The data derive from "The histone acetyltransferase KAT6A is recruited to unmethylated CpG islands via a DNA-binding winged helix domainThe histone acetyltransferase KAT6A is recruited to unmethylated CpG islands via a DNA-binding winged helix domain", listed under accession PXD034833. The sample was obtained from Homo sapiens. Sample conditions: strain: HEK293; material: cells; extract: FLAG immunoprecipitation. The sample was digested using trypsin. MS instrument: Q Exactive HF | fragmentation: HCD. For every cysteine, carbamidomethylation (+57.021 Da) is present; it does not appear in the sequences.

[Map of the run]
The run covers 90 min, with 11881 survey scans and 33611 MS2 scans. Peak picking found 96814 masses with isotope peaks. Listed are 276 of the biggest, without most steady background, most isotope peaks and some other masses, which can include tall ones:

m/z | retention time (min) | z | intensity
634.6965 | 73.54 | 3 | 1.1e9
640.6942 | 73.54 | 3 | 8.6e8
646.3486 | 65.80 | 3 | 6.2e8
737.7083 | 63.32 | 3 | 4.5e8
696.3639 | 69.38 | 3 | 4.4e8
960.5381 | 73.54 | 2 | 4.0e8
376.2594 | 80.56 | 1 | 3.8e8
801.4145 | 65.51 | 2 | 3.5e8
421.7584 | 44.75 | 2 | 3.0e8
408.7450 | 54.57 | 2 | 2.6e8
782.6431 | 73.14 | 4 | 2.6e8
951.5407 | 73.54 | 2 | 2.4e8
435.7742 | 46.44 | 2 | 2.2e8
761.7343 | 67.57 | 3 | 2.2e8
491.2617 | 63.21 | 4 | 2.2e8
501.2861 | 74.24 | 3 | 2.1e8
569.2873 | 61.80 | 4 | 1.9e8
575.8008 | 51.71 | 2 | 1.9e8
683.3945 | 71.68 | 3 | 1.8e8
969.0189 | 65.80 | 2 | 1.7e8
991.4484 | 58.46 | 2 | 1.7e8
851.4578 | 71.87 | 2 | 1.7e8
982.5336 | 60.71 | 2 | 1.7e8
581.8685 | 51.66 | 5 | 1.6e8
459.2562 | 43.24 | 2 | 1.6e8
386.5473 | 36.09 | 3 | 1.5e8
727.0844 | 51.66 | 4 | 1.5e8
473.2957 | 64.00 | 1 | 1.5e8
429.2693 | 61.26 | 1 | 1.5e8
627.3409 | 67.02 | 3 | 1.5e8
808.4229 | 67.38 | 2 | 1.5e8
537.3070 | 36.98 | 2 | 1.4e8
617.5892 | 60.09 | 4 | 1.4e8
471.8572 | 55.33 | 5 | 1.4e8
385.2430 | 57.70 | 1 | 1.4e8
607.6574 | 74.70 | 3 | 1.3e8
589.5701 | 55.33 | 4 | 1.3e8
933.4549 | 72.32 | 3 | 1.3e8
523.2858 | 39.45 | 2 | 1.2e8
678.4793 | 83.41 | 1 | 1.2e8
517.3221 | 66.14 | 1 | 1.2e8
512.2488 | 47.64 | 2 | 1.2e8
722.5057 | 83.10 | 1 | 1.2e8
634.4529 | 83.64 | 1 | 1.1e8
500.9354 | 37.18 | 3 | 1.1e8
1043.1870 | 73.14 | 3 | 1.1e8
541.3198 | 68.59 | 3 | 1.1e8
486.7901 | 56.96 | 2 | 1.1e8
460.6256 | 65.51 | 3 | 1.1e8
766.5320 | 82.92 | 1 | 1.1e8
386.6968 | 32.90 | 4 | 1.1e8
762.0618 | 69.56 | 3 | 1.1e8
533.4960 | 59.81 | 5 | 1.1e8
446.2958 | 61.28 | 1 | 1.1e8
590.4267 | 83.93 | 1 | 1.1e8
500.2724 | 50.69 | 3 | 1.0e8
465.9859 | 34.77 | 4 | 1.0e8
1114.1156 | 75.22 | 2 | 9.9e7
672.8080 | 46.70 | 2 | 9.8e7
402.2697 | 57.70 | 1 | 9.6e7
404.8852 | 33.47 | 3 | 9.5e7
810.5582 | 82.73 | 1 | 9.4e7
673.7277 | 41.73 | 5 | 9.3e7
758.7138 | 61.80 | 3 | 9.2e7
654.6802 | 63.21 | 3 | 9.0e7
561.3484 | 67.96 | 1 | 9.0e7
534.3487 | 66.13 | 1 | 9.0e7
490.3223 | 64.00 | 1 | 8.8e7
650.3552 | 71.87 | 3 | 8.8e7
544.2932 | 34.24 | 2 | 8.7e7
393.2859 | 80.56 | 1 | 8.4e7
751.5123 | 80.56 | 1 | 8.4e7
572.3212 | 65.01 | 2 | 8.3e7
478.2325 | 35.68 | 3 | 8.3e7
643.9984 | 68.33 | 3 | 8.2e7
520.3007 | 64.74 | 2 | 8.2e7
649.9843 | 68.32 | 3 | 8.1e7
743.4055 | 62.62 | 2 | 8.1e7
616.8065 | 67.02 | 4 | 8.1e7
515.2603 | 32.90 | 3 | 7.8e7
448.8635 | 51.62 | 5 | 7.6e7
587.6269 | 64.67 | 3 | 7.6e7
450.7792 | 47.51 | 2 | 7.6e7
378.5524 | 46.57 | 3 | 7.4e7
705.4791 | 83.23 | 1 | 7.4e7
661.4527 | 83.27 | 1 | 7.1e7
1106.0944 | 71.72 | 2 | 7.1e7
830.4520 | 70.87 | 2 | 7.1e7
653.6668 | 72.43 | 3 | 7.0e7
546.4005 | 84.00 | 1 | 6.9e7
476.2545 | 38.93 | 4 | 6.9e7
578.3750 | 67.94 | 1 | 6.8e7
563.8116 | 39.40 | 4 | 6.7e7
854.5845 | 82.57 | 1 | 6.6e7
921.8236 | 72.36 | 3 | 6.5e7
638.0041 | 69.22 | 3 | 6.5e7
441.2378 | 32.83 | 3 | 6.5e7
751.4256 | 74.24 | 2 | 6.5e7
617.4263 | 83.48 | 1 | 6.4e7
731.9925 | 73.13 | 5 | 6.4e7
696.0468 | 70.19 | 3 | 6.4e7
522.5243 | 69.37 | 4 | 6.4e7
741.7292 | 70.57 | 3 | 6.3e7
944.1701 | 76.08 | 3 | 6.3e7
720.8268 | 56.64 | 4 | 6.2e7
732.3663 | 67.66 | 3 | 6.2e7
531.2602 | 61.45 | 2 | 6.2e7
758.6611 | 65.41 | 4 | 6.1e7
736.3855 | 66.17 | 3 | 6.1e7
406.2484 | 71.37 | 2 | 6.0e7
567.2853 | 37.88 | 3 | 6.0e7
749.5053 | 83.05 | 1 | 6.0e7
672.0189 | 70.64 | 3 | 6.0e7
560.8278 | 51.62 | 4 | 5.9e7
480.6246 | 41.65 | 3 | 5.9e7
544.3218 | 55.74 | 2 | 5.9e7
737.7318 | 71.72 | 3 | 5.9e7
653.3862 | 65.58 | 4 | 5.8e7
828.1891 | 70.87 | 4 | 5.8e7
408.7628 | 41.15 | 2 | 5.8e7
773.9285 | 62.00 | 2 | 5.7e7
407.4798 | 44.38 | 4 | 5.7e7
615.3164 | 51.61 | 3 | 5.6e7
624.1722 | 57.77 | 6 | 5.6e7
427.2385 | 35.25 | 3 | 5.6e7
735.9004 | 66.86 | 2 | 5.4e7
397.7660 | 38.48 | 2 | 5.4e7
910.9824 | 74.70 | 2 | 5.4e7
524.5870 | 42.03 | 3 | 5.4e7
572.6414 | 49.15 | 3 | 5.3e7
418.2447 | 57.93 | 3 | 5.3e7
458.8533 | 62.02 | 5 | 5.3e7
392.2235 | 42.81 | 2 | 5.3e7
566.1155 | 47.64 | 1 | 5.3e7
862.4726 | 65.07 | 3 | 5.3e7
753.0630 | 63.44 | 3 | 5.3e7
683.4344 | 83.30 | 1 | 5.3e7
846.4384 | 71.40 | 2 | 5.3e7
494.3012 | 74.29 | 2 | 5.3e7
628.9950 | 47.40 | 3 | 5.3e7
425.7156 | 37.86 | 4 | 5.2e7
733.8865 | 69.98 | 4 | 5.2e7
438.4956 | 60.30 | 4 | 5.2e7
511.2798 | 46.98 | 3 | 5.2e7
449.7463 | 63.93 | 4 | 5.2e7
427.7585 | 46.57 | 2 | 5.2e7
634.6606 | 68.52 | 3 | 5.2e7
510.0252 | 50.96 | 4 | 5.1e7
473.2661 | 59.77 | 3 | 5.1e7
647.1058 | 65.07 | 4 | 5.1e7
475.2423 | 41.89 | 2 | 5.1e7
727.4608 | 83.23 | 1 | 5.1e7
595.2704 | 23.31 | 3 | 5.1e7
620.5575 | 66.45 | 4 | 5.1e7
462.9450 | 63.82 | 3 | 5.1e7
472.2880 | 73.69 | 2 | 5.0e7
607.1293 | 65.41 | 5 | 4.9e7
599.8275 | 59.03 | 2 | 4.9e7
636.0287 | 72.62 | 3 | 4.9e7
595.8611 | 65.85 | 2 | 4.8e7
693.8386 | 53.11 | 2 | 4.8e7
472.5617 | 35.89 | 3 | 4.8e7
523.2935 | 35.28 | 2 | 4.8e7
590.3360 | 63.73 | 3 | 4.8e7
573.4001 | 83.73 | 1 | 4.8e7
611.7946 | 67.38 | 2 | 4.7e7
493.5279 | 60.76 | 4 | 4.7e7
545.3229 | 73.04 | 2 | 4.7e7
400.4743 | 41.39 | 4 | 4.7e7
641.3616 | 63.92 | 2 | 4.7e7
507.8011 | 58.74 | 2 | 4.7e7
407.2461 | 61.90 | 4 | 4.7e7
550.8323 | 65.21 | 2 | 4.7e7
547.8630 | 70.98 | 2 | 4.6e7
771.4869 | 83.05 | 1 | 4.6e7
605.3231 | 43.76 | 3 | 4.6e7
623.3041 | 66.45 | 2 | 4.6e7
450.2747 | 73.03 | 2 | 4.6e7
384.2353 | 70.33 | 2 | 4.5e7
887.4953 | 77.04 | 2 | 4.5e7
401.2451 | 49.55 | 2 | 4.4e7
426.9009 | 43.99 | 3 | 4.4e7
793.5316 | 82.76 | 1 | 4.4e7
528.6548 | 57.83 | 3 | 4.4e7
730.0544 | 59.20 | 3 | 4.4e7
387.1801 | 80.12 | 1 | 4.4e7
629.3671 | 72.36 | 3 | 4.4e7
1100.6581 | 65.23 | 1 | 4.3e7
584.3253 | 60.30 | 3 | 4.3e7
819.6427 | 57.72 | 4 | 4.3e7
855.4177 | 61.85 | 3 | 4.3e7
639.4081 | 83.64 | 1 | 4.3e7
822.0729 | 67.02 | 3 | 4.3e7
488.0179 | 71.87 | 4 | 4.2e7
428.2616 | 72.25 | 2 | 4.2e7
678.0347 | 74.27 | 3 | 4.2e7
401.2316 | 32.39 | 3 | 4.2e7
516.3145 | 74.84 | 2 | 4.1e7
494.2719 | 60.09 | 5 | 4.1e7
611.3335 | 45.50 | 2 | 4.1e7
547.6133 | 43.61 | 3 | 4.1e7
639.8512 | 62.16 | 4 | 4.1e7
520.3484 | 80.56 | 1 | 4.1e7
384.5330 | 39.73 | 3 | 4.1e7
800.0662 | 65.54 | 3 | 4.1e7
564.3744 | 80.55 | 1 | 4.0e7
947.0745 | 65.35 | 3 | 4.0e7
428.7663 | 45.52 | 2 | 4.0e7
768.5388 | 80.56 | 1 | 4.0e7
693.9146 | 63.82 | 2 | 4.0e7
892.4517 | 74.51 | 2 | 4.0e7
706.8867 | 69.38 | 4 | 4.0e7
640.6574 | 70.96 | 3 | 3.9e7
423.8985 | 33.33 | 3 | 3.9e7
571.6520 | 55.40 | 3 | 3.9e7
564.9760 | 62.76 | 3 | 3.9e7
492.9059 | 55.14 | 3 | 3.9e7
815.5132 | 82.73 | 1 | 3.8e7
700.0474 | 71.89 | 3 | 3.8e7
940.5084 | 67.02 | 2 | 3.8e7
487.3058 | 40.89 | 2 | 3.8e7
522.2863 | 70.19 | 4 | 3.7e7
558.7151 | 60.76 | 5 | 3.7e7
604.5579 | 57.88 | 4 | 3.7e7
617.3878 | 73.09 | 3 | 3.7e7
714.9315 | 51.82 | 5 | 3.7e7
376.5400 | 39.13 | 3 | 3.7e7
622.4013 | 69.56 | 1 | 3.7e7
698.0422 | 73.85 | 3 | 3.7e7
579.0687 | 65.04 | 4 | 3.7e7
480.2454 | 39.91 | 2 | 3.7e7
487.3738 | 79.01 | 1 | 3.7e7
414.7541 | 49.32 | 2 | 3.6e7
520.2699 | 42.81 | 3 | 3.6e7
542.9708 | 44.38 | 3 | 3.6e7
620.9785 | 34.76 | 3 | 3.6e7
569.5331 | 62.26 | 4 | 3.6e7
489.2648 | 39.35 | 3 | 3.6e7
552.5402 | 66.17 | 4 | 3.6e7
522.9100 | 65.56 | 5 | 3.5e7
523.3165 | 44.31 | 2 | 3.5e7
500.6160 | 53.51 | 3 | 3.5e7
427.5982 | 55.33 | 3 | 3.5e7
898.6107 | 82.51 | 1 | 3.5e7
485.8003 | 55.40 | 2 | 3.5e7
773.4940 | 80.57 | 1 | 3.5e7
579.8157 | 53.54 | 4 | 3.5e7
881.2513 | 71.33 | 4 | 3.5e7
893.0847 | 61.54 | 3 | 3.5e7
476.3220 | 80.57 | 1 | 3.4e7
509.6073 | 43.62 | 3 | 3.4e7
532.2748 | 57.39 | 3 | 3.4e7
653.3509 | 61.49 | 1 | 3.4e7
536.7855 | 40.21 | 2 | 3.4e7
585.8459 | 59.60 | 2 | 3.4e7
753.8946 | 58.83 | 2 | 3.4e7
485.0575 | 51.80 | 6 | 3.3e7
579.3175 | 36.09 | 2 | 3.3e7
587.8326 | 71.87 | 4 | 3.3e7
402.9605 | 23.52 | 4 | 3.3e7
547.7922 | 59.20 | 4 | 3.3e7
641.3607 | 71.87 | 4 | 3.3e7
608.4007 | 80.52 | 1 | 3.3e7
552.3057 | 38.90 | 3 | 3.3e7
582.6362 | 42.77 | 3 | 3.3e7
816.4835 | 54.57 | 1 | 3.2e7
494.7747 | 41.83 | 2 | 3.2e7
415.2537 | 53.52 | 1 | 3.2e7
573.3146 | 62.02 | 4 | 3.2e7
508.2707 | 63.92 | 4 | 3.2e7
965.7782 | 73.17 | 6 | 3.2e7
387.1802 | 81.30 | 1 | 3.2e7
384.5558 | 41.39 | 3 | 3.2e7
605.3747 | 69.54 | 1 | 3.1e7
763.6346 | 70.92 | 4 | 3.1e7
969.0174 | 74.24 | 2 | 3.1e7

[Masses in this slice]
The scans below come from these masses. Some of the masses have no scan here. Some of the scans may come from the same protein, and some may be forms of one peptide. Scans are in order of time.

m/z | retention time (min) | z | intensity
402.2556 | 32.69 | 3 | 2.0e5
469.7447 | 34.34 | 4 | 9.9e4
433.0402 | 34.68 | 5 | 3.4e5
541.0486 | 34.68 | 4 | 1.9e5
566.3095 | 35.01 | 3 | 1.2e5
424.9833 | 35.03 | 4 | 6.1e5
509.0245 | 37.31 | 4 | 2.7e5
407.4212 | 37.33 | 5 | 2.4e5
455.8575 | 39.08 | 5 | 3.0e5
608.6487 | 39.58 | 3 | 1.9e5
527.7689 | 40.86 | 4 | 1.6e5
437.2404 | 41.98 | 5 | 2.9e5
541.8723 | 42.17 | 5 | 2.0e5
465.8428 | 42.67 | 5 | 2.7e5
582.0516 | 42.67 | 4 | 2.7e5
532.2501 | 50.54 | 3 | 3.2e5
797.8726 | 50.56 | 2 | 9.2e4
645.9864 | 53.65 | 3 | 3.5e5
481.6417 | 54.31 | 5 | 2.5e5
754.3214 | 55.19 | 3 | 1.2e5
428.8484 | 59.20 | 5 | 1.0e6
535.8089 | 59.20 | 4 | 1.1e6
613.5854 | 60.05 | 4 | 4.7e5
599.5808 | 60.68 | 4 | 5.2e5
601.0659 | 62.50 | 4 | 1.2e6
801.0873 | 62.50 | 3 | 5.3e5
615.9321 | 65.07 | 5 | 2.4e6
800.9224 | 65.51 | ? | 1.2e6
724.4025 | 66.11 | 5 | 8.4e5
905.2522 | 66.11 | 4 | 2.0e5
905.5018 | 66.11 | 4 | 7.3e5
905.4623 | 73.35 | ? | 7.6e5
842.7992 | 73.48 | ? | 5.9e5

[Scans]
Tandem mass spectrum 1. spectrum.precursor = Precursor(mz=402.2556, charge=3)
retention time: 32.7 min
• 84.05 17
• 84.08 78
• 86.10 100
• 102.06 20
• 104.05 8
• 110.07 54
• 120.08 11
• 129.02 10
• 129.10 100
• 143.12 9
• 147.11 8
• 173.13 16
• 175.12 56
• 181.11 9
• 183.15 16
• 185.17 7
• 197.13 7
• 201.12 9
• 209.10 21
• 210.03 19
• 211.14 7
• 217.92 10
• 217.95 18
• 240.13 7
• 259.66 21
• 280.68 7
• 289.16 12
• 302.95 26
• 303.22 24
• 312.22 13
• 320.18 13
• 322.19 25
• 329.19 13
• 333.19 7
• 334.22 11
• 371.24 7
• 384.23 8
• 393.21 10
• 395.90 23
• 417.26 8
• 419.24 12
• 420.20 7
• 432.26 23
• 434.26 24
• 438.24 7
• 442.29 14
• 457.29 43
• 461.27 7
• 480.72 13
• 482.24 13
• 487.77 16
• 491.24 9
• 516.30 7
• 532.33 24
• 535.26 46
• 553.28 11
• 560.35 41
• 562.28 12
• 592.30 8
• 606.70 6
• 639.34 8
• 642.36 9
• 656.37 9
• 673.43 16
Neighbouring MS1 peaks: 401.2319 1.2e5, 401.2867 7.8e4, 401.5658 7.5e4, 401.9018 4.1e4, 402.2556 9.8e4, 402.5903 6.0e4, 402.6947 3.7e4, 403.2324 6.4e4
Matched peaks:
175.12 y1
303.22 y2
432.26 y3
560.35 y4
280.68 y4(2+)
673.43 y5
442.29 y7(2+)
209.10 b2
322.19 b3
419.24 b4
532.33 b5
181.11 a2
84.05 imm. E-H2O
84.08 imm. K-NH3
86.10 imm. L/I
102.06 imm. E
110.07 imm. H
Suggested sequence: HAIPIIKEKR
Conf.: almost certain, 99%
Protein: ATP-dependent RNA helicase DDX3X (DDX3X, O00571)

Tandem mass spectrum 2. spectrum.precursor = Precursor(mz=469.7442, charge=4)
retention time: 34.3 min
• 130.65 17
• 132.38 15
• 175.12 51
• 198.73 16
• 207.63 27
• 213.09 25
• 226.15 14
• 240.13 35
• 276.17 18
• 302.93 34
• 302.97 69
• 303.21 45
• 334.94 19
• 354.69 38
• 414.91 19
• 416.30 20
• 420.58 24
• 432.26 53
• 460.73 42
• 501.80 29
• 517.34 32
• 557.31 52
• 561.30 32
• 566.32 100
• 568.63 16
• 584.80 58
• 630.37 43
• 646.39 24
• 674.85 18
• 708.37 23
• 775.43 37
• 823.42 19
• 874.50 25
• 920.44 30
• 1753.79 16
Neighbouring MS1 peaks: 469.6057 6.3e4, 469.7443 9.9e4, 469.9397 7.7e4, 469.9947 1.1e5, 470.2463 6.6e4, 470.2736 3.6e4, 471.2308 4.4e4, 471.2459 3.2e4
Matched peaks:
175.12 y1
303.21 y2
432.26 y3
561.30 y4
708.37 y5
354.69 y5(2+)
920.44 y7
460.73 y7(2+)
568.63 y13(3+)
584.80 b10(2+)
207.63 y3-H2O(2+)
Suggested sequence: ATIRKEQEPDFEEKR
Conf.: almost certain, 99%
Protein: Zinc finger CCCH domain-containing protein 18 (ZC3H18, Q86VM9)
Likely interfering peptide: FKEKVEETLKR/3 at m/z 469.61, with b2 276.17, y3 416.30, y4 517.34, y5 646.39, y6 775.43, y7 874.50

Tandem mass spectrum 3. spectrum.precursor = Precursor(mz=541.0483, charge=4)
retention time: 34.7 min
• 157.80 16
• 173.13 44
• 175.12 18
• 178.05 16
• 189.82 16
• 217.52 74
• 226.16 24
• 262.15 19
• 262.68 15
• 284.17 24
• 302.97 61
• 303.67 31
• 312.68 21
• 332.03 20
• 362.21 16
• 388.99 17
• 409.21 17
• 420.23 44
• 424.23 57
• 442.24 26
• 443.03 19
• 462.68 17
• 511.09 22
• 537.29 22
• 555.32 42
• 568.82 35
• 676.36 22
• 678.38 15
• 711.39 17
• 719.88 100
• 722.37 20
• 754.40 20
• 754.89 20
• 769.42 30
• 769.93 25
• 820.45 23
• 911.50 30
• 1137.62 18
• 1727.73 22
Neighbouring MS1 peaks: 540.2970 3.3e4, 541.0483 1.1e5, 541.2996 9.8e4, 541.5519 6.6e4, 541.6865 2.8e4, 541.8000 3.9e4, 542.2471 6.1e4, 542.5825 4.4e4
Matched peaks:
284.17 y2
442.24 y4
555.32 y5
911.50 y9
568.82 y11(2+)
676.36 y14(2+)
719.88 y15(2+)
769.42 y16(2+)
678.38 y21(3+)
424.23 b4
262.15 b5(2+)
312.68 b6(2+)
362.21 b7(2+)
754.40 b16(2+)
303.67 b6-H2O(2+)
226.16 PK internal
Suggested sequence: KSAHVTVSGGTPKGEAVLGTHK
Conf.: almost certain, 99%
Protein: Nucleolar and spindle-associated protein 1 (NUSAP1, Q9BXS6)

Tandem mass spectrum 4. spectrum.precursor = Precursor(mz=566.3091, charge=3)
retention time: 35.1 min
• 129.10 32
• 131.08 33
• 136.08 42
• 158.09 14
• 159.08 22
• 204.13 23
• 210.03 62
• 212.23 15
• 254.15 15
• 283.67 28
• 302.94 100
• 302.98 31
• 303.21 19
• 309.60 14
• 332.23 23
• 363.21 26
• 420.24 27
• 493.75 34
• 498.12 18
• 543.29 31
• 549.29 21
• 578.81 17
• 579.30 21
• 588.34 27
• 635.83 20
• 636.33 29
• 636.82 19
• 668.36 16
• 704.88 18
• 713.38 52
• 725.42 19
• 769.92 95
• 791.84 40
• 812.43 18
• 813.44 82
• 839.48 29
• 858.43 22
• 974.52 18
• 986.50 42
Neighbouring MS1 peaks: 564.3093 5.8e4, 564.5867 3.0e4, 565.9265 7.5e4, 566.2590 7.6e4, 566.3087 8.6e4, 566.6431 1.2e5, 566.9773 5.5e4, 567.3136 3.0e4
Matched peaks:
204.13 y2
332.23 y3
283.67 y5(2+)
858.43 y7
543.29 y9(2+)
713.38 y12(2+)
769.92 y13(2+)
813.44 y14(2+)
159.08 b2
725.42 b7
363.21 b7(2+)
839.48 b8
420.24 b8(2+)
129.10 y1-H2O
704.88 y12-NH3(2+)
254.15 b3-H2O
131.08 a2
136.08 imm. Y
Suggested sequence: ASLSRPLNYEPHKGK
Conf.: almost certain, 99%
Protein: Nucleolar and spindle-associated protein 1 (NUSAP1, Q9BXS6)

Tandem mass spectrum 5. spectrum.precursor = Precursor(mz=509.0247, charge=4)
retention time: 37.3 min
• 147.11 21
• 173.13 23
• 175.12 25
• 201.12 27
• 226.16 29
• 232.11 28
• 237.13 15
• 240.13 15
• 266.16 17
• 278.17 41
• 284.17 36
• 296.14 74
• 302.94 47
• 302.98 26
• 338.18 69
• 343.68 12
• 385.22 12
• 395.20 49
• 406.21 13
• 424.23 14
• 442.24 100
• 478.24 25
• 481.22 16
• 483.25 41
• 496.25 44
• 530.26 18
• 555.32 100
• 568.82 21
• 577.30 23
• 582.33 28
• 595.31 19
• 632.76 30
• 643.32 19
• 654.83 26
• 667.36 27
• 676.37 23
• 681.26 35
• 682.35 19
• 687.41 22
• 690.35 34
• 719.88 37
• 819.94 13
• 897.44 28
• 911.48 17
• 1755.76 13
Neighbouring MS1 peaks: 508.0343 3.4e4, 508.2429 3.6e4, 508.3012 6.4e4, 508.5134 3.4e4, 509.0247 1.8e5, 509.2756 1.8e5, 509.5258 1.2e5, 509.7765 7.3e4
Compared with scan 3, this peptide measures about 128.09 Da lighter. The peaks in common include that scan's y2, y4, y5, y9, y11(2+), y14(2+) and y15(2+). Moved by the same mass, divided by the ion's charge: that scan's b4 to 296.14 (b3 here), b16(2+) to 690.35 (b15(2+) here).
Matched peaks:
147.11 y1
284.17 y2
385.22 y3
442.24 y4
555.32 y5
278.17 y5(2+)
911.48 y9
568.82 y11(2+)
676.37 y14(2+)
719.88 y15(2+)
819.94 y17(2+)
296.14 b3
395.20 b4
496.25 b5
595.31 b6
682.35 b7
897.44 b10
654.83 b14(2+)
690.35 b15(2+)
266.16 y2-H2O
424.23 y4-H2O
667.36 y14-H2O(2+)
478.24 b5-H2O
577.30 b6-H2O
173.13 VT-CO internal
201.12 VT internal
226.16 PK internal
237.13 HV internal
338.18 HVT internal
483.25 PKGEA internal
582.33 PKGEAV internal
Suggested sequence: SAHVTVSGGTPKGEAVLGTHK
Conf.: almost certain, 99%
Protein: Nucleolar and spindle-associated protein 1 (NUSAP1, Q9BXS6)

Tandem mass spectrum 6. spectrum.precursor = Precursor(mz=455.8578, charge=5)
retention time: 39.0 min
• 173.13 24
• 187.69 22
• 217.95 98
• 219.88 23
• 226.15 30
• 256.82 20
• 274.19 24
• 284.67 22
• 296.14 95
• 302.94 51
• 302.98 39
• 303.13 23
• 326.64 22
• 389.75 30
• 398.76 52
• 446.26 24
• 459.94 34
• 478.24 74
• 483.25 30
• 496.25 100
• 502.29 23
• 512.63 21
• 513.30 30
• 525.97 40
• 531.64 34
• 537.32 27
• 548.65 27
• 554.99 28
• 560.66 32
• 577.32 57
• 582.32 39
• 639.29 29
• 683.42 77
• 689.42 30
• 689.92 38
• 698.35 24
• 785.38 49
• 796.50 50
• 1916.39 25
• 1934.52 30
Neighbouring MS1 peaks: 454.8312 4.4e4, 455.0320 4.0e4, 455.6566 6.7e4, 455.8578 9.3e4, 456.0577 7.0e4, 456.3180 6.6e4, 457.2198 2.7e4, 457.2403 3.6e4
Matched peaks:
683.42 y6
796.50 y7
398.76 y7(2+)
689.42 y13(2+)
459.94 y13(3+)
512.63 y15(3+)
531.64 y16(3+)
560.66 y17(3+)
296.14 b3
496.25 b5
389.75 y7-H2O(2+)
478.24 b5-H2O
577.32 b6-H2O
226.15 PK internal
303.13 SGGT internal
Suggested sequence: SAHVTVSGGTPKGEAVLGTHKLK isolated at M+1
Conf.: highly likely, 90%
Protein: Nucleolar and spindle-associated protein 1 (NUSAP1, Q9BXS6)

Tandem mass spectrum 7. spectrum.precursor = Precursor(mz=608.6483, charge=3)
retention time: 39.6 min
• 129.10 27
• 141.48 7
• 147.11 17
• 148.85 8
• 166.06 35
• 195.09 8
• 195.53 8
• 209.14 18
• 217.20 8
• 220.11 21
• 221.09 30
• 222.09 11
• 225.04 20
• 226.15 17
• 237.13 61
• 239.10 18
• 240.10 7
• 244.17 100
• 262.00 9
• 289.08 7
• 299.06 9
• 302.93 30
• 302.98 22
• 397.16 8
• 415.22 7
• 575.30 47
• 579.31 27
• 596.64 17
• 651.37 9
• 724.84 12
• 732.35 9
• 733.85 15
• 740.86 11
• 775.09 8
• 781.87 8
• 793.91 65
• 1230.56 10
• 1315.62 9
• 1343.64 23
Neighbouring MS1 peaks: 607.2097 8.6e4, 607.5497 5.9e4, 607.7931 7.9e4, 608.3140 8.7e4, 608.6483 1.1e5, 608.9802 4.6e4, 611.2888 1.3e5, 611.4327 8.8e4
Matched peaks:
147.11 y1
244.17 y2
579.31 y10(2+)
793.91 y15(2+)
575.30 y16(3+)
237.13 b2
733.85 b14(2+)
129.10 y1-H2O
226.15 y2-H2O
724.84 b14-H2O(2+)
781.87 b15-NH3(2+)
209.14 a2
195.09 HG internal
Suggested sequence: VHGSLGDTPRSEETLPK isolated at M+1
Conf.: highly likely, 90%
Protein: Histone-lysine N-methyltransferase EHMT2 (EHMT2, Q96KQ7)

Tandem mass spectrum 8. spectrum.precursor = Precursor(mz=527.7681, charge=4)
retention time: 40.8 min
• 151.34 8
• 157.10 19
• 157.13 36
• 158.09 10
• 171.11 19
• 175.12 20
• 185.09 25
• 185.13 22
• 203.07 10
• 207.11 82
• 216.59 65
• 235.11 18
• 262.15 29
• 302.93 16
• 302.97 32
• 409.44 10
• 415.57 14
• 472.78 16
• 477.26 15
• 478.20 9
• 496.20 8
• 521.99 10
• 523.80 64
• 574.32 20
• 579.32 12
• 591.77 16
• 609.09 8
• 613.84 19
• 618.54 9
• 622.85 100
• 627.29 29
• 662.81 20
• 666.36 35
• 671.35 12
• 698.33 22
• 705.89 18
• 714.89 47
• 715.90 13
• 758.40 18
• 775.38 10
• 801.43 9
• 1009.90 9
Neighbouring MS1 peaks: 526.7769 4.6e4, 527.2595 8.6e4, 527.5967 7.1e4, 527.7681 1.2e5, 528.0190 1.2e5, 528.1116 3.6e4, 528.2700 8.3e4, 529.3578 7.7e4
Matched peaks:
175.12 y1
523.80 y9(2+)
574.32 y10(2+)
622.85 y11(2+)
415.57 y11(3+)
666.36 y12(2+)
714.89 y13(2+)
758.40 y14(2+)
235.11 b2
496.20 b5
158.09 y1-NH3
613.84 y11-H2O(2+)
705.89 y13-H2O(2+)
478.20 b5-H2O
207.11 a2
157.10 SP-CO internal
185.09 SP internal
Suggested sequence: SFSSSPSPSPTPSPHRPSIR
Conf.: highly likely, 90%
Protein: Zinc finger CCCH domain-containing protein 18 (ZC3H18, Q86VM9)

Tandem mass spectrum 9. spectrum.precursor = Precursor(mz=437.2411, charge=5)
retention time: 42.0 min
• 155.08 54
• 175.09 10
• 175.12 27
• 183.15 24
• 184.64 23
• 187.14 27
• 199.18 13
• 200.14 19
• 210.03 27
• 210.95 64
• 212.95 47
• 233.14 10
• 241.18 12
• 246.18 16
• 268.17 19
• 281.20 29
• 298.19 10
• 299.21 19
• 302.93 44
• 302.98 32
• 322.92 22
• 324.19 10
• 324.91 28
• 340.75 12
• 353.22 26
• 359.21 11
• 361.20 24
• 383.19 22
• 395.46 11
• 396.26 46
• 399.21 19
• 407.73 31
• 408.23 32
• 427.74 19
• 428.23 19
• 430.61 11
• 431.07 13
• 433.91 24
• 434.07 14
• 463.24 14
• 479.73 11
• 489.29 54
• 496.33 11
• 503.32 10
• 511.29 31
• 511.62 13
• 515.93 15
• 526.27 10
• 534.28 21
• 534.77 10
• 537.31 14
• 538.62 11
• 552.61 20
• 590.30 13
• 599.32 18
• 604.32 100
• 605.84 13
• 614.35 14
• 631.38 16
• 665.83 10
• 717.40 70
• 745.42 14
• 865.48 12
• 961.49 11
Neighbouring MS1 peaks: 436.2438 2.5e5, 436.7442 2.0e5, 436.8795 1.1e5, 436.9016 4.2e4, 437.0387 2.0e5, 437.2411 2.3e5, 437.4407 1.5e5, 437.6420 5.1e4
Matched peaks:
246.18 y2
503.32 y4
631.38 y5
745.42 y6
961.49 y8
665.83 y11(2+)
200.14 b2
299.21 b3
396.26 b4
614.35 y5-NH3
281.20 b3-H2O
Suggested sequence: AKVPLQTLHMTSENQEKVK isolated at M+1
Conf.: highly likely, 90%
Protein: Putative ATP-dependent RNA helicase DHX57 (DHX57, Q6P158)

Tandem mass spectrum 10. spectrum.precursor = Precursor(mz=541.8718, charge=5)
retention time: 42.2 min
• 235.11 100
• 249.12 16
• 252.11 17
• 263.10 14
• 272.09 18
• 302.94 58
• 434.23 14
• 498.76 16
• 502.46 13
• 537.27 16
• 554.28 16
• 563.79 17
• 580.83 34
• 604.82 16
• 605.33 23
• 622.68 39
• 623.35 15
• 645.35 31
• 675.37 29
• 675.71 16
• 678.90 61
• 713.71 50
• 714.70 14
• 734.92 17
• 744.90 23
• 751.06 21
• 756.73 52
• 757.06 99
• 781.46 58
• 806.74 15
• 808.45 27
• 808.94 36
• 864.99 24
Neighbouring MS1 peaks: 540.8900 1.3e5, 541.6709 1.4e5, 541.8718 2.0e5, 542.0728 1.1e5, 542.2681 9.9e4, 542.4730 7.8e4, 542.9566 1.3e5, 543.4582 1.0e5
Matched peaks:
781.46 y7
580.83 y10(2+)
678.90 y12(2+)
808.45 y14(2+)
864.99 y15(2+)
622.68 y16(3+)
675.37 y18(3+)
713.71 y19(3+)
756.73 y20(3+)
272.09 b3-H2O
757.06 y20(3+) iso1
Suggested sequence: SSDFEDSAHLMQPVHNKPVKQGPR isolated at M+1
Conf.: highly likely, 90%
Protein: RNA/RNP complex-1-interacting phosphatase (DUSP11, O75319)

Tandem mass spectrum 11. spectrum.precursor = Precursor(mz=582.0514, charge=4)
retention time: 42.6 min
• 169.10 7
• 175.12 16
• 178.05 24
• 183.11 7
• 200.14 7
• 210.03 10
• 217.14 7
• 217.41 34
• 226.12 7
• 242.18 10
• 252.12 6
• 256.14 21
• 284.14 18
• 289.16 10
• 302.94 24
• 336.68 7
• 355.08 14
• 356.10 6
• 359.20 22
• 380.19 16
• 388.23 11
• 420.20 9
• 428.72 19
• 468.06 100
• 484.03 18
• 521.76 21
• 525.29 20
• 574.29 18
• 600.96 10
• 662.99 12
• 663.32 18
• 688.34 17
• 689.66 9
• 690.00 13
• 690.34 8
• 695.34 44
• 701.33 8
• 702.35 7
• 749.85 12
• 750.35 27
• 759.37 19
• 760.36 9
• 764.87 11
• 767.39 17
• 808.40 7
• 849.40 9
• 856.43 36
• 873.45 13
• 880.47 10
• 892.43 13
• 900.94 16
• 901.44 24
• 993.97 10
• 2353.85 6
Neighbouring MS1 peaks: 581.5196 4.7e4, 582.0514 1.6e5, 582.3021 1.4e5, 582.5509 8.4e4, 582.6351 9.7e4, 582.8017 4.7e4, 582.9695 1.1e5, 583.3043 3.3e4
Matched peaks:
175.12 y1
289.16 y2
388.23 y3
525.29 y4
767.39 y6
880.47 y7
764.87 y12(2+)
808.40 y13(2+)
900.94 y15(2+)
993.97 y16(2+)
662.99 y16(3+)
695.34 y17(3+)
521.76 y17(4+)
242.18 b2
600.96 b15(3+)
750.35 y6-NH3
892.43 b15-NH3(2+)
901.44 y15(2+) iso1
Suggested sequence: LKPWGQSKENNYLNQHVNR
Conf.: almost certain, 99%
Protein: Nucleolar and spindle-associated protein 1 (NUSAP1, Q9BXS6)
Likely interfering peptide: QVLPHDSLPANSQPSR/3 at m/z 582.64, with y3 359.20, y5 574.29, y6 688.34, y7 759.37, y8 856.43

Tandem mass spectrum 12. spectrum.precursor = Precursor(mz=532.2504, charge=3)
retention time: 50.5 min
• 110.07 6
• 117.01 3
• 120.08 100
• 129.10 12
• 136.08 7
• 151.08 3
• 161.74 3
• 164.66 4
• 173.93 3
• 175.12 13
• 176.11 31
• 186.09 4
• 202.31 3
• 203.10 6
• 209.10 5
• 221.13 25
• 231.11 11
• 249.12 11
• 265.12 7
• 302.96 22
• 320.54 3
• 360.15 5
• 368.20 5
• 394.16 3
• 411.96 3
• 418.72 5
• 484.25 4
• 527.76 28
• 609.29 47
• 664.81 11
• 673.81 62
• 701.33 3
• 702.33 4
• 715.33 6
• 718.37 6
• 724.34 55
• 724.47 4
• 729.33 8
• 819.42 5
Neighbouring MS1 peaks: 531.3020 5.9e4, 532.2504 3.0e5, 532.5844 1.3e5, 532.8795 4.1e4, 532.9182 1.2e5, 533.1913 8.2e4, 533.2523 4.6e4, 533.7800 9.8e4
Matched peaks:
175.12 y1
368.20 y6(2+)
418.72 y7(2+)
484.25 y8(2+)
527.76 y9(2+)
609.29 y10(2+)
673.81 y11(2+)
724.34 y12(2+)
249.12 b2
718.37 y6-NH3
819.42 y7-NH3
664.81 y11-H2O(2+)
715.33 y12-H2O(2+)
231.11 b2-H2O
360.15 b3-H2O
221.13 a2
394.16 TEY internal
120.08 imm. F
136.08 imm. Y
Suggested sequence: FTEYSMTSSVMRR
Conf.: almost certain, 99%
Protein: Protein LTV1 homolog (LTV1, Q96GA3)

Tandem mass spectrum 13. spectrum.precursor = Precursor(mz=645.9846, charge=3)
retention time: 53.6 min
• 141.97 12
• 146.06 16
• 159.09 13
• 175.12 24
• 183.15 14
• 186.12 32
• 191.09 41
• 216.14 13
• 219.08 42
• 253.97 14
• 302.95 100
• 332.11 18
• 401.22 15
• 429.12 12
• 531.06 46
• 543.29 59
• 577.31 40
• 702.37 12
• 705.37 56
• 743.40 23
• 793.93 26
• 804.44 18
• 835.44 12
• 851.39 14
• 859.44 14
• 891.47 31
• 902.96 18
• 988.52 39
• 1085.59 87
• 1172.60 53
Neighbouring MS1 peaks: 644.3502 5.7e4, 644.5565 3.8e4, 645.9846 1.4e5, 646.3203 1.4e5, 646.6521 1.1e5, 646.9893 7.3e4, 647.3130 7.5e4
Matched peaks:
175.12 y1
577.31 y5
705.37 y6
804.44 y7
891.47 y8
988.52 y9
1085.59 y10
543.29 y10(2+)
1172.60 y11
743.40 y15(2+)
793.93 y16(2+)
859.44 y17(2+)
902.96 y18(2+)
219.08 b2
851.39 b9
332.11 b3-H2O
191.09 a2
186.12 GK internal
216.14 KS internal
Suggested sequence: MSMTGAGKSPPSVQSLAMR
Conf.: almost certain, 99%
Protein: Histone-lysine N-methyltransferase EHMT2 (EHMT2, Q96KQ7)

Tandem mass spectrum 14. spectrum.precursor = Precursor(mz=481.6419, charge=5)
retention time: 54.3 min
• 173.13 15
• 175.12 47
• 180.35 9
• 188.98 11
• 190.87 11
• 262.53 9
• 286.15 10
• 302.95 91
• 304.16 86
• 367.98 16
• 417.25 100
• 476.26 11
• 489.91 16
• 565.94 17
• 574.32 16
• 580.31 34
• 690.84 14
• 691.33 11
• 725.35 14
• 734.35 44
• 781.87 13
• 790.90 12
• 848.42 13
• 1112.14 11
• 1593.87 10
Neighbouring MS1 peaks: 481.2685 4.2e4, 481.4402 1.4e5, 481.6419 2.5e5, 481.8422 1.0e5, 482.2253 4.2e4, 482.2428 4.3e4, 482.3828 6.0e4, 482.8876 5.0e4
Matched peaks:
175.12 y1
304.16 y2
417.25 y3
580.31 y4
690.84 b11(2+)
734.35 b12(2+)
489.91 b12(3+)
790.90 b13(2+)
848.42 b14(2+)
565.94 b14(3+)
286.15 y2-H2O
691.33 y5-NH3
725.35 b12-H2O(2+)
Suggested sequence: KLHEAHFKEMESIDQYIER isolated at M+1
Conf.: highly likely, 90%
Protein: Nucleolar and spindle-associated protein 1 (NUSAP1, Q9BXS6)

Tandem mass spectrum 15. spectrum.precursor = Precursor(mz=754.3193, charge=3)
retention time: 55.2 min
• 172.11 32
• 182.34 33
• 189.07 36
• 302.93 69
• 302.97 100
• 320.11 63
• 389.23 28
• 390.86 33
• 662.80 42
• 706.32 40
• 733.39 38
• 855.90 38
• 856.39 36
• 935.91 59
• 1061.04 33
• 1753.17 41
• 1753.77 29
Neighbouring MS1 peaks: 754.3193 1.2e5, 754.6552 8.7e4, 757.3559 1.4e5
Matched peaks:
733.39 y6
662.80 y12(2+)
706.32 y13(2+)
855.90 y16(2+)
935.91 y17(2+)
189.07 b2
320.11 b3
Suggested sequence: MGMACGLESGSCSAEDLKMAR
Conf.: highly likely, 90%
Protein: Transcription factor Dp-1 (TFDP1, Q14186)

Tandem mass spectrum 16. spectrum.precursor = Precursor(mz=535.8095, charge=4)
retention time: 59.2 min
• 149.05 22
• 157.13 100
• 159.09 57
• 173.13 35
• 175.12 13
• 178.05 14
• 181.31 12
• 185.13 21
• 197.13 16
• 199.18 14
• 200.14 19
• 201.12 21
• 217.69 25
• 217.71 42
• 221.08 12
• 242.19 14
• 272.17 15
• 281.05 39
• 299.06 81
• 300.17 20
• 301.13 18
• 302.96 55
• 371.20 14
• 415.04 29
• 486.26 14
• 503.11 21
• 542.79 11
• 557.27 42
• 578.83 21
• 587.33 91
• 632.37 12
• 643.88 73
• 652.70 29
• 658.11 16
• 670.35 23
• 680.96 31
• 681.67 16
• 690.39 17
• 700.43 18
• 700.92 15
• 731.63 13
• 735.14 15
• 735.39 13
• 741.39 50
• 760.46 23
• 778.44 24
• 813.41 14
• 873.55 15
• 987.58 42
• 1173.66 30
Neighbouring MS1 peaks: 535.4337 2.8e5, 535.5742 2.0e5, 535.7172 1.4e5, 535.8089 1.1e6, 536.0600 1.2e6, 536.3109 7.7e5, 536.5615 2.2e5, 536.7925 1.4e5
Matched peaks:
632.37 y5
760.46 y6
873.55 y7
987.58 y8
1173.66 y9
587.33 y9(2+)
643.88 y10(2+)
700.43 y11(2+)
652.70 y16(3+)
690.39 y17(3+)
185.13 b2
741.39 b7
371.20 b7(2+)
578.83 y9-NH3(2+)
157.13 a2
200.14 KA internal
242.19 LK internal
272.17 IW-CO internal
300.17 IW internal
301.13 WN internal
486.26 IKDE internal
159.09 imm. W
Suggested sequence: ALKAQNDLIWNIKDELKK
Conf.: almost certain, 99%
Protein: Poly [ADP-ribose] polymerase 1 (PARP1, P09874)

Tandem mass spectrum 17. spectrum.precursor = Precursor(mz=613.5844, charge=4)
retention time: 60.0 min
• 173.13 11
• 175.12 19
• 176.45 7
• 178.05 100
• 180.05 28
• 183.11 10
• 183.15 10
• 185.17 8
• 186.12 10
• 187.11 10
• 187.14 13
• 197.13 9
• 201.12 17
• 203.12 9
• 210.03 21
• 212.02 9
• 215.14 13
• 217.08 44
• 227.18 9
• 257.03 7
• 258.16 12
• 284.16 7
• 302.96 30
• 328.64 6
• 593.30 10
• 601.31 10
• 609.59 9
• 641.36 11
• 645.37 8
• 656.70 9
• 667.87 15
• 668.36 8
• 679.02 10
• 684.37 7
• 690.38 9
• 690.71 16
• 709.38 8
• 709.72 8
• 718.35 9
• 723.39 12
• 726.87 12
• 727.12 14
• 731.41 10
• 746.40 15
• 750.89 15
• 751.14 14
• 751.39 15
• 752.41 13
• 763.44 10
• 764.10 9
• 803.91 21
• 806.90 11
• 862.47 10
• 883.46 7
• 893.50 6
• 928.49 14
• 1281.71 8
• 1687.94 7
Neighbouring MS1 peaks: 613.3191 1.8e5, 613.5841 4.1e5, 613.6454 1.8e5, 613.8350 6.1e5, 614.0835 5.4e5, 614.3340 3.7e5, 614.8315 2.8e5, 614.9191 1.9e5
Matched peaks: none made
Suggested sequence: unassigned

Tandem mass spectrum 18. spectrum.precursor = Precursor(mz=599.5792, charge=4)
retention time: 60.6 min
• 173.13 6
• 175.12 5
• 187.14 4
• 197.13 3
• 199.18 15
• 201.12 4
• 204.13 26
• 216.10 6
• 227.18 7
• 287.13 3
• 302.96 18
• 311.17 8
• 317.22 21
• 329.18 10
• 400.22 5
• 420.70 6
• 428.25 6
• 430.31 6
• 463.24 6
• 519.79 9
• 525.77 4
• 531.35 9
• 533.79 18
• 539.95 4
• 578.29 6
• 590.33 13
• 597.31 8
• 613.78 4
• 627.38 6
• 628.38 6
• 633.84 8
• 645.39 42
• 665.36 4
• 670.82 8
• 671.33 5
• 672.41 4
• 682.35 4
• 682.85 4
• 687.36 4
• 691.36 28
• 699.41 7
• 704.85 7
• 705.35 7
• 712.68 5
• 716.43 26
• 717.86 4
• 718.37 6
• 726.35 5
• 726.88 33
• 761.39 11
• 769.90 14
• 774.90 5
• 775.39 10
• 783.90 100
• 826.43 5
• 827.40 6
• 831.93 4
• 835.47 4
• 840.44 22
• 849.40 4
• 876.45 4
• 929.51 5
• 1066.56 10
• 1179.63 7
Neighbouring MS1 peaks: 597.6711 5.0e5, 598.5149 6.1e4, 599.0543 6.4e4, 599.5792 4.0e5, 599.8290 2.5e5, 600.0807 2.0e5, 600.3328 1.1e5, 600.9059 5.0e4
Matched peaks:
204.13 y2
317.22 y3
531.35 y5
645.39 y6
716.43 y7
665.36 y13(2+)
227.18 b2
929.51 b9
1066.56 b10
533.79 b10(2+)
590.33 b11(2+)
633.84 b12(2+)
691.36 b13(2+)
726.88 b14(2+)
783.90 b15(2+)
840.44 b16(2+)
627.38 y6-H2O
699.41 y7-NH3
682.35 b13-H2O(2+)
717.86 b14-H2O(2+)
774.90 b15-H2O(2+)
775.39 b15-NH3(2+)
831.93 b16-NH3(2+)
199.18 a2
173.13 LS-CO internal
201.12 LS internal
216.10 NT internal
287.13 ANT internal
311.17 NTI-H2O internal
329.18 NTI internal
400.22 LANT internal
682.85 b13-H2O(2+) iso1
718.37 b14-H2O(2+) iso1
Suggested sequence: ILSDRVASSHISDANLANTIIGK
Conf.: almost certain, 99%
Protein: Spindlin-2A (SPIN2A, Q99865) (or a close relative)

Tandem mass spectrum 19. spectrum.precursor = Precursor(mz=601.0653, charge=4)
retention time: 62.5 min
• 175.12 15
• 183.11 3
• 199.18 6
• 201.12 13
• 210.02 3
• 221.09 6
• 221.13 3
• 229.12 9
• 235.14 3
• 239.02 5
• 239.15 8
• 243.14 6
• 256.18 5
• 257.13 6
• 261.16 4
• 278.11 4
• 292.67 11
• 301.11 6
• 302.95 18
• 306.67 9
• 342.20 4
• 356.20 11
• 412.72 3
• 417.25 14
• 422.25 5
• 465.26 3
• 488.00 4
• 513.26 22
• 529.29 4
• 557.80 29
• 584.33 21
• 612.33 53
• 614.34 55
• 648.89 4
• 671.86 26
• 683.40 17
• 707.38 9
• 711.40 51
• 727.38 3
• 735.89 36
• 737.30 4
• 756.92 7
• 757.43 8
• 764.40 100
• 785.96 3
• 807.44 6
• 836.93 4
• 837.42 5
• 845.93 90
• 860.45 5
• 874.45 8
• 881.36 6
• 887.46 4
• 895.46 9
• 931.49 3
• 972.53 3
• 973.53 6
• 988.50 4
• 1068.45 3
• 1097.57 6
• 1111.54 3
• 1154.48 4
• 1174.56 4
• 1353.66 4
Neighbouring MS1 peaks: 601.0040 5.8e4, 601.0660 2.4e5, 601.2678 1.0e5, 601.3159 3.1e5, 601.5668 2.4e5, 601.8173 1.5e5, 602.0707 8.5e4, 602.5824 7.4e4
Matched peaks:
175.12 y1
417.25 y3
465.26 y7(2+)
529.29 y8(2+)
557.80 y9(2+)
614.34 y10(2+)
671.86 y11(2+)
707.38 y12(2+)
735.89 y13(2+)
764.40 y14(2+)
845.93 y15(2+)
895.46 y16(2+)
256.18 b2
513.26 b4
257.13 b4(2+)
612.33 b5
306.67 b5(2+)
711.40 b6
356.20 b6(2+)
874.45 b7
931.49 b8
988.50 b9
1174.56 b11
1097.57 y9-NH3
727.38 y13-NH3(2+)
836.93 y15-H2O(2+)
837.42 y15-NH3(2+)
239.15 b2-NH3
584.33 a5
683.40 a6
201.12 DI-CO internal
221.09 YG internal
229.12 DI internal
278.11 YGG internal
301.11 GGAD internal
Suggested sequence: VRPCVVYGGADIGQQIRDLER
Conf.: almost certain, 99%
Protein: ATP-dependent RNA helicase DDX3X (DDX3X, O00571) (or a close relative)

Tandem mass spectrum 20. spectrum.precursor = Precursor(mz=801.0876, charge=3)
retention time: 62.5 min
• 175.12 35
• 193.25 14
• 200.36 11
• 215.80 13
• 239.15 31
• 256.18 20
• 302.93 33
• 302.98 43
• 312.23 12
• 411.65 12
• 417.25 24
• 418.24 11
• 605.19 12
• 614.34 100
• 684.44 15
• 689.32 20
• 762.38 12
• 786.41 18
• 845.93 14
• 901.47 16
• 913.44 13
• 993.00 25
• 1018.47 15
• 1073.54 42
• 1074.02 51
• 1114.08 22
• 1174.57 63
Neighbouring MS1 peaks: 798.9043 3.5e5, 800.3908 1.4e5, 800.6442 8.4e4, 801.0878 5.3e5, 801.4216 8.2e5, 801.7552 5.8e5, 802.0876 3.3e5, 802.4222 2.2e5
Same neutral mass as scan 19, in a different charge state and at about the same time. Recurring here: scan 19's b2, b11, y1, y3, y10(2+) and y15(2+).
Matched peaks:
175.12 y1
417.25 y3
614.34 y10(2+)
845.93 y15(2+)
1073.54 y19(2+)
256.18 b2
1174.57 b11
993.00 b18(2+)
1114.08 b20(2+)
239.15 b2-NH3
Suggested sequence: VRPCVVYGGADIGQQIRDLER
Conf.: highly likely, 90%
Protein: ATP-dependent RNA helicase DDX3X (DDX3X, O00571) (or a close relative)

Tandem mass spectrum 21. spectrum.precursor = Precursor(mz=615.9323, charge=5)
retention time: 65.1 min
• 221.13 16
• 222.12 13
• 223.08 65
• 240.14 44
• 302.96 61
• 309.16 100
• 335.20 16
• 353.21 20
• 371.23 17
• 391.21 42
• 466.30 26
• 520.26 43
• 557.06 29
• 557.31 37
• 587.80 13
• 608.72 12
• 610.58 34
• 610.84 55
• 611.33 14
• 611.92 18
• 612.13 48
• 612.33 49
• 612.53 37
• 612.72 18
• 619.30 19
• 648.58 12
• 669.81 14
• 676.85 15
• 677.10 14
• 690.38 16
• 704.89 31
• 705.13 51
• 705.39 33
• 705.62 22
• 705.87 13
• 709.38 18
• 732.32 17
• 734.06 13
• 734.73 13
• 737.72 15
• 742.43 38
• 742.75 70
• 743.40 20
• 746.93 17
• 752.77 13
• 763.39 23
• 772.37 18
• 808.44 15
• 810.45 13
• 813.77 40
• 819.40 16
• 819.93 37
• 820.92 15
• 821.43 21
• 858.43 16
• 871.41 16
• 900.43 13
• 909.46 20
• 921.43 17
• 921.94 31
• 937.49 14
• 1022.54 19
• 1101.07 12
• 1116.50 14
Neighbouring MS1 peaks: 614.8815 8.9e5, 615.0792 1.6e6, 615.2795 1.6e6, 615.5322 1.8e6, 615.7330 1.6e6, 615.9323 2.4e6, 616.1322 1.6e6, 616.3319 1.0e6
Matched peaks: none made
Suggested sequence: unidentified

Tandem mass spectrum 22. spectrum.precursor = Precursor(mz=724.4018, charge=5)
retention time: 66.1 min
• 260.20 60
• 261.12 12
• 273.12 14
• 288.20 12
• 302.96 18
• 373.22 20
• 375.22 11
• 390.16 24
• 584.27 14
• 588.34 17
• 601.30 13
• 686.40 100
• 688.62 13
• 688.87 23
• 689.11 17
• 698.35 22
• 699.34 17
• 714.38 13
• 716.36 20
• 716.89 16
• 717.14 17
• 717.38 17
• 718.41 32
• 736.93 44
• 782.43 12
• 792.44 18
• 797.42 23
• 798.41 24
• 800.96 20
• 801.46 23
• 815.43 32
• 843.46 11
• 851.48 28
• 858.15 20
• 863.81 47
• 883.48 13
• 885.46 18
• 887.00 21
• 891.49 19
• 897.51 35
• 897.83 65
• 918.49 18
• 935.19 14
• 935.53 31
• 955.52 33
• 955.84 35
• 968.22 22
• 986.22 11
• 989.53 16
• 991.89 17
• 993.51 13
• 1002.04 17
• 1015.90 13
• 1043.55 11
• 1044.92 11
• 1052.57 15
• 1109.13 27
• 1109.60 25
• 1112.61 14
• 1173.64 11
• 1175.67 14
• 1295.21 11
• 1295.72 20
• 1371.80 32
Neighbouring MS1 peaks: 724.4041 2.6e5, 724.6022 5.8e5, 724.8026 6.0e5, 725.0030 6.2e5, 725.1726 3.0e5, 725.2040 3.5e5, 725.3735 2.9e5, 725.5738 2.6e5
Matched peaks:
260.20 y2
375.22 y3
718.41 y6
1175.67 y10
588.34 y10(2+)
1371.80 y12
686.40 y12(2+)
736.93 y13(2+)
800.96 y14(2+)
851.48 y15(2+)
887.00 y16(2+)
1002.04 y18(2+)
1052.57 y19(2+)
1109.13 y20(2+)
782.43 y21(3+)
1295.21 y23(2+)
863.81 y23(3+)
897.51 y24(3+)
935.19 y25(3+)
968.22 y26(3+)
991.89 y27(3+)
716.36 b8
815.43 b9
792.44 y14-NH3(2+)
1043.55 y19-H2O(2+)
698.35 b8-H2O
699.34 b8-NH3
797.42 b9-H2O
273.12 TGN internal
373.22 PFK internal
798.41 b9-H2O iso1
801.46 y14(2+) iso1
897.83 y24(3+) iso1
935.53 y25(3+) iso1
1295.72 y23(2+) iso1
Suggested sequence: TITGNSAAVITPFKLTTEATQTPVSNKKPVFDLK
Conf.: almost certain, 99%
Protein: Nucleolar and spindle-associated protein 1 (NUSAP1, Q9BXS6)

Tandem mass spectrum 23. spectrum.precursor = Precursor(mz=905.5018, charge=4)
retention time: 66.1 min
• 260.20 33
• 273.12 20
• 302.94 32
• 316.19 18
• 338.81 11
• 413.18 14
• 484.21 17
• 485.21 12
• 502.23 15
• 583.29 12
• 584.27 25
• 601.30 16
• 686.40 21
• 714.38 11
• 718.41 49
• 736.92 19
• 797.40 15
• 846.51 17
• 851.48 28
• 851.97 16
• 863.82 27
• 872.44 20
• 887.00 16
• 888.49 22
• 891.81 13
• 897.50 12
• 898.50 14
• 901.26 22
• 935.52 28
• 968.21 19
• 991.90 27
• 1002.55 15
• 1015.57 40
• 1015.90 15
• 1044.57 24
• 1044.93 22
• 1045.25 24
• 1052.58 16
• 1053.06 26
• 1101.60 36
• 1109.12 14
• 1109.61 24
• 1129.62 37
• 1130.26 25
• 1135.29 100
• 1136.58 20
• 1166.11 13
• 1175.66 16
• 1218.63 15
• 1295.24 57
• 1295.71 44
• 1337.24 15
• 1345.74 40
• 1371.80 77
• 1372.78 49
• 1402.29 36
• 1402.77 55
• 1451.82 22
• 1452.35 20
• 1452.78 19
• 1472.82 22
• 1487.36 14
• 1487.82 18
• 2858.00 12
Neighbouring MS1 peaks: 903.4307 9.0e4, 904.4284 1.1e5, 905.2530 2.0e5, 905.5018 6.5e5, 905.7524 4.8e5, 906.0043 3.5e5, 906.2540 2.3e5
Matched peaks:
260.20 y2
718.41 y6
846.51 y7
1371.80 y12
686.40 y12(2+)
736.92 y13(2+)
851.48 y15(2+)
887.00 y16(2+)
1052.58 y19(2+)
1109.12 y20(2+)
1295.24 y23(2+)
863.82 y23(3+)
1345.74 y24(2+)
897.50 y24(3+)
1402.29 y25(2+)
1451.82 y26(2+)
968.21 y26(3+)
1487.36 y27(2+)
991.90 y27(3+)
1015.57 y28(3+)
1044.57 y29(3+)
1101.60 y31(3+)
1135.29 y32(3+)
316.19 b3
1337.24 y24-NH3(2+)
273.12 TGN internal
Suggested sequence: TITGNSAAVITPFKLTTEATQTPVSNKKPVFDLK isolated at M+1
Conf.: highly likely, 95%
Protein: Nucleolar and spindle-associated protein 1 (NUSAP1, Q9BXS6)

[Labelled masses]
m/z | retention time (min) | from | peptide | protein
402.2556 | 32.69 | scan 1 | HAIPIIKEKR | DDX3X
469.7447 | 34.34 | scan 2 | ATIRKEQEPDFEEKR | ZC3H18
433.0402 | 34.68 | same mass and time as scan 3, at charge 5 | KSAHVTVSGGTPKGEAVLGTHK | NUSAP1
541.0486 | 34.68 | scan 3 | KSAHVTVSGGTPKGEAVLGTHK | NUSAP1
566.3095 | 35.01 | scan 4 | ASLSRPLNYEPHKGK | NUSAP1
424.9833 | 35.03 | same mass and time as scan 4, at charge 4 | ASLSRPLNYEPHKGK | NUSAP1
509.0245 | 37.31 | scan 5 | SAHVTVSGGTPKGEAVLGTHK | NUSAP1
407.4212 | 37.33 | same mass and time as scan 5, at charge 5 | SAHVTVSGGTPKGEAVLGTHK | NUSAP1
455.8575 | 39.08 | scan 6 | SAHVTVSGGTPKGEAVLGTHKLK isolated at M+1 | NUSAP1
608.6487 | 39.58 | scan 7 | VHGSLGDTPRSEETLPK isolated at M+1 | EHMT2
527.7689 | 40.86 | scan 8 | SFSSSPSPSPTPSPHRPSIR | ZC3H18
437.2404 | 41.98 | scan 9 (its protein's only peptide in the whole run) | AKVPLQTLHMTSENQEKVK isolated at M+1 | DHX57 (rests on one peptide)
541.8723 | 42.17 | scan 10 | SSDFEDSAHLMQPVHNKPVKQGPR isolated at M+1 | DUSP11
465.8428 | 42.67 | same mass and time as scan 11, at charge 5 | LKPWGQSKENNYLNQHVNR | NUSAP1
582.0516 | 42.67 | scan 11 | LKPWGQSKENNYLNQHVNR | NUSAP1
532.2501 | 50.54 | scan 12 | FTEYSMTSSVMRR | LTV1
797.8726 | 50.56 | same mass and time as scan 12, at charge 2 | FTEYSMTSSVMRR | LTV1
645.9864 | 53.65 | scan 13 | MSMTGAGKSPPSVQSLAMR | EHMT2
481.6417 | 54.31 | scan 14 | KLHEAHFKEMESIDQYIER isolated at M+1 | NUSAP1
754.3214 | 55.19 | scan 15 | MGMACGLESGSCSAEDLKMAR | TFDP1
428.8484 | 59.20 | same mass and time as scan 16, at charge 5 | ALKAQNDLIWNIKDELKK | PARP1
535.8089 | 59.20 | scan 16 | ALKAQNDLIWNIKDELKK | PARP1
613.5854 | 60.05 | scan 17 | unassigned | -
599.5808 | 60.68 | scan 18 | ILSDRVASSHISDANLANTIIGK | SPIN2A (or a close relative)
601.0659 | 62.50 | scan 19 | VRPCVVYGGADIGQQIRDLER | DDX3X (or a close relative)
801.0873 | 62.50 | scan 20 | VRPCVVYGGADIGQQIRDLER | DDX3X (or a close relative)
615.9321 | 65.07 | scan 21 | unassigned | -
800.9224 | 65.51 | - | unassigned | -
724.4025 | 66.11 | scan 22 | TITGNSAAVITPFKLTTEATQTPVSNKKPVFDLK | NUSAP1
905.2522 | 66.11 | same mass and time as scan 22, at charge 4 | TITGNSAAVITPFKLTTEATQTPVSNKKPVFDLK | NUSAP1
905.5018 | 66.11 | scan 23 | TITGNSAAVITPFKLTTEATQTPVSNKKPVFDLK isolated at M+1 | NUSAP1
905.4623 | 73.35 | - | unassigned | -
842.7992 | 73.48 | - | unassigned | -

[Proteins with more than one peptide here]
- Scans 1, 19 and 20: 2 peptides of ATP-dependent RNA helicase DDX3X (DDX3X, O00571). These scans cover residues 209-218 and 295-315 of its 662 residues. 1 of the peptides could also come from a close relative.
- Scans 2 and 8: 2 peptides of Zinc finger CCCH domain-containing protein 18 (ZC3H18, Q86VM9). These scans cover residues 315-329 and 601-620 of its 953 residues.
- Scans 3, 4, 5, 6, 11, 14, 22 and 23: 7 peptides of Nucleolar and spindle-associated protein 1 (NUSAP1, Q9BXS6). These scans cover residues 187-205 and 304-395 of its 441 residues.
- Scans 7 and 13: 2 peptides of Histone-lysine N-methyltransferase EHMT2 (EHMT2, Q96KQ7). These scans cover residues 37-53 and 132-150 of its 1210 residues.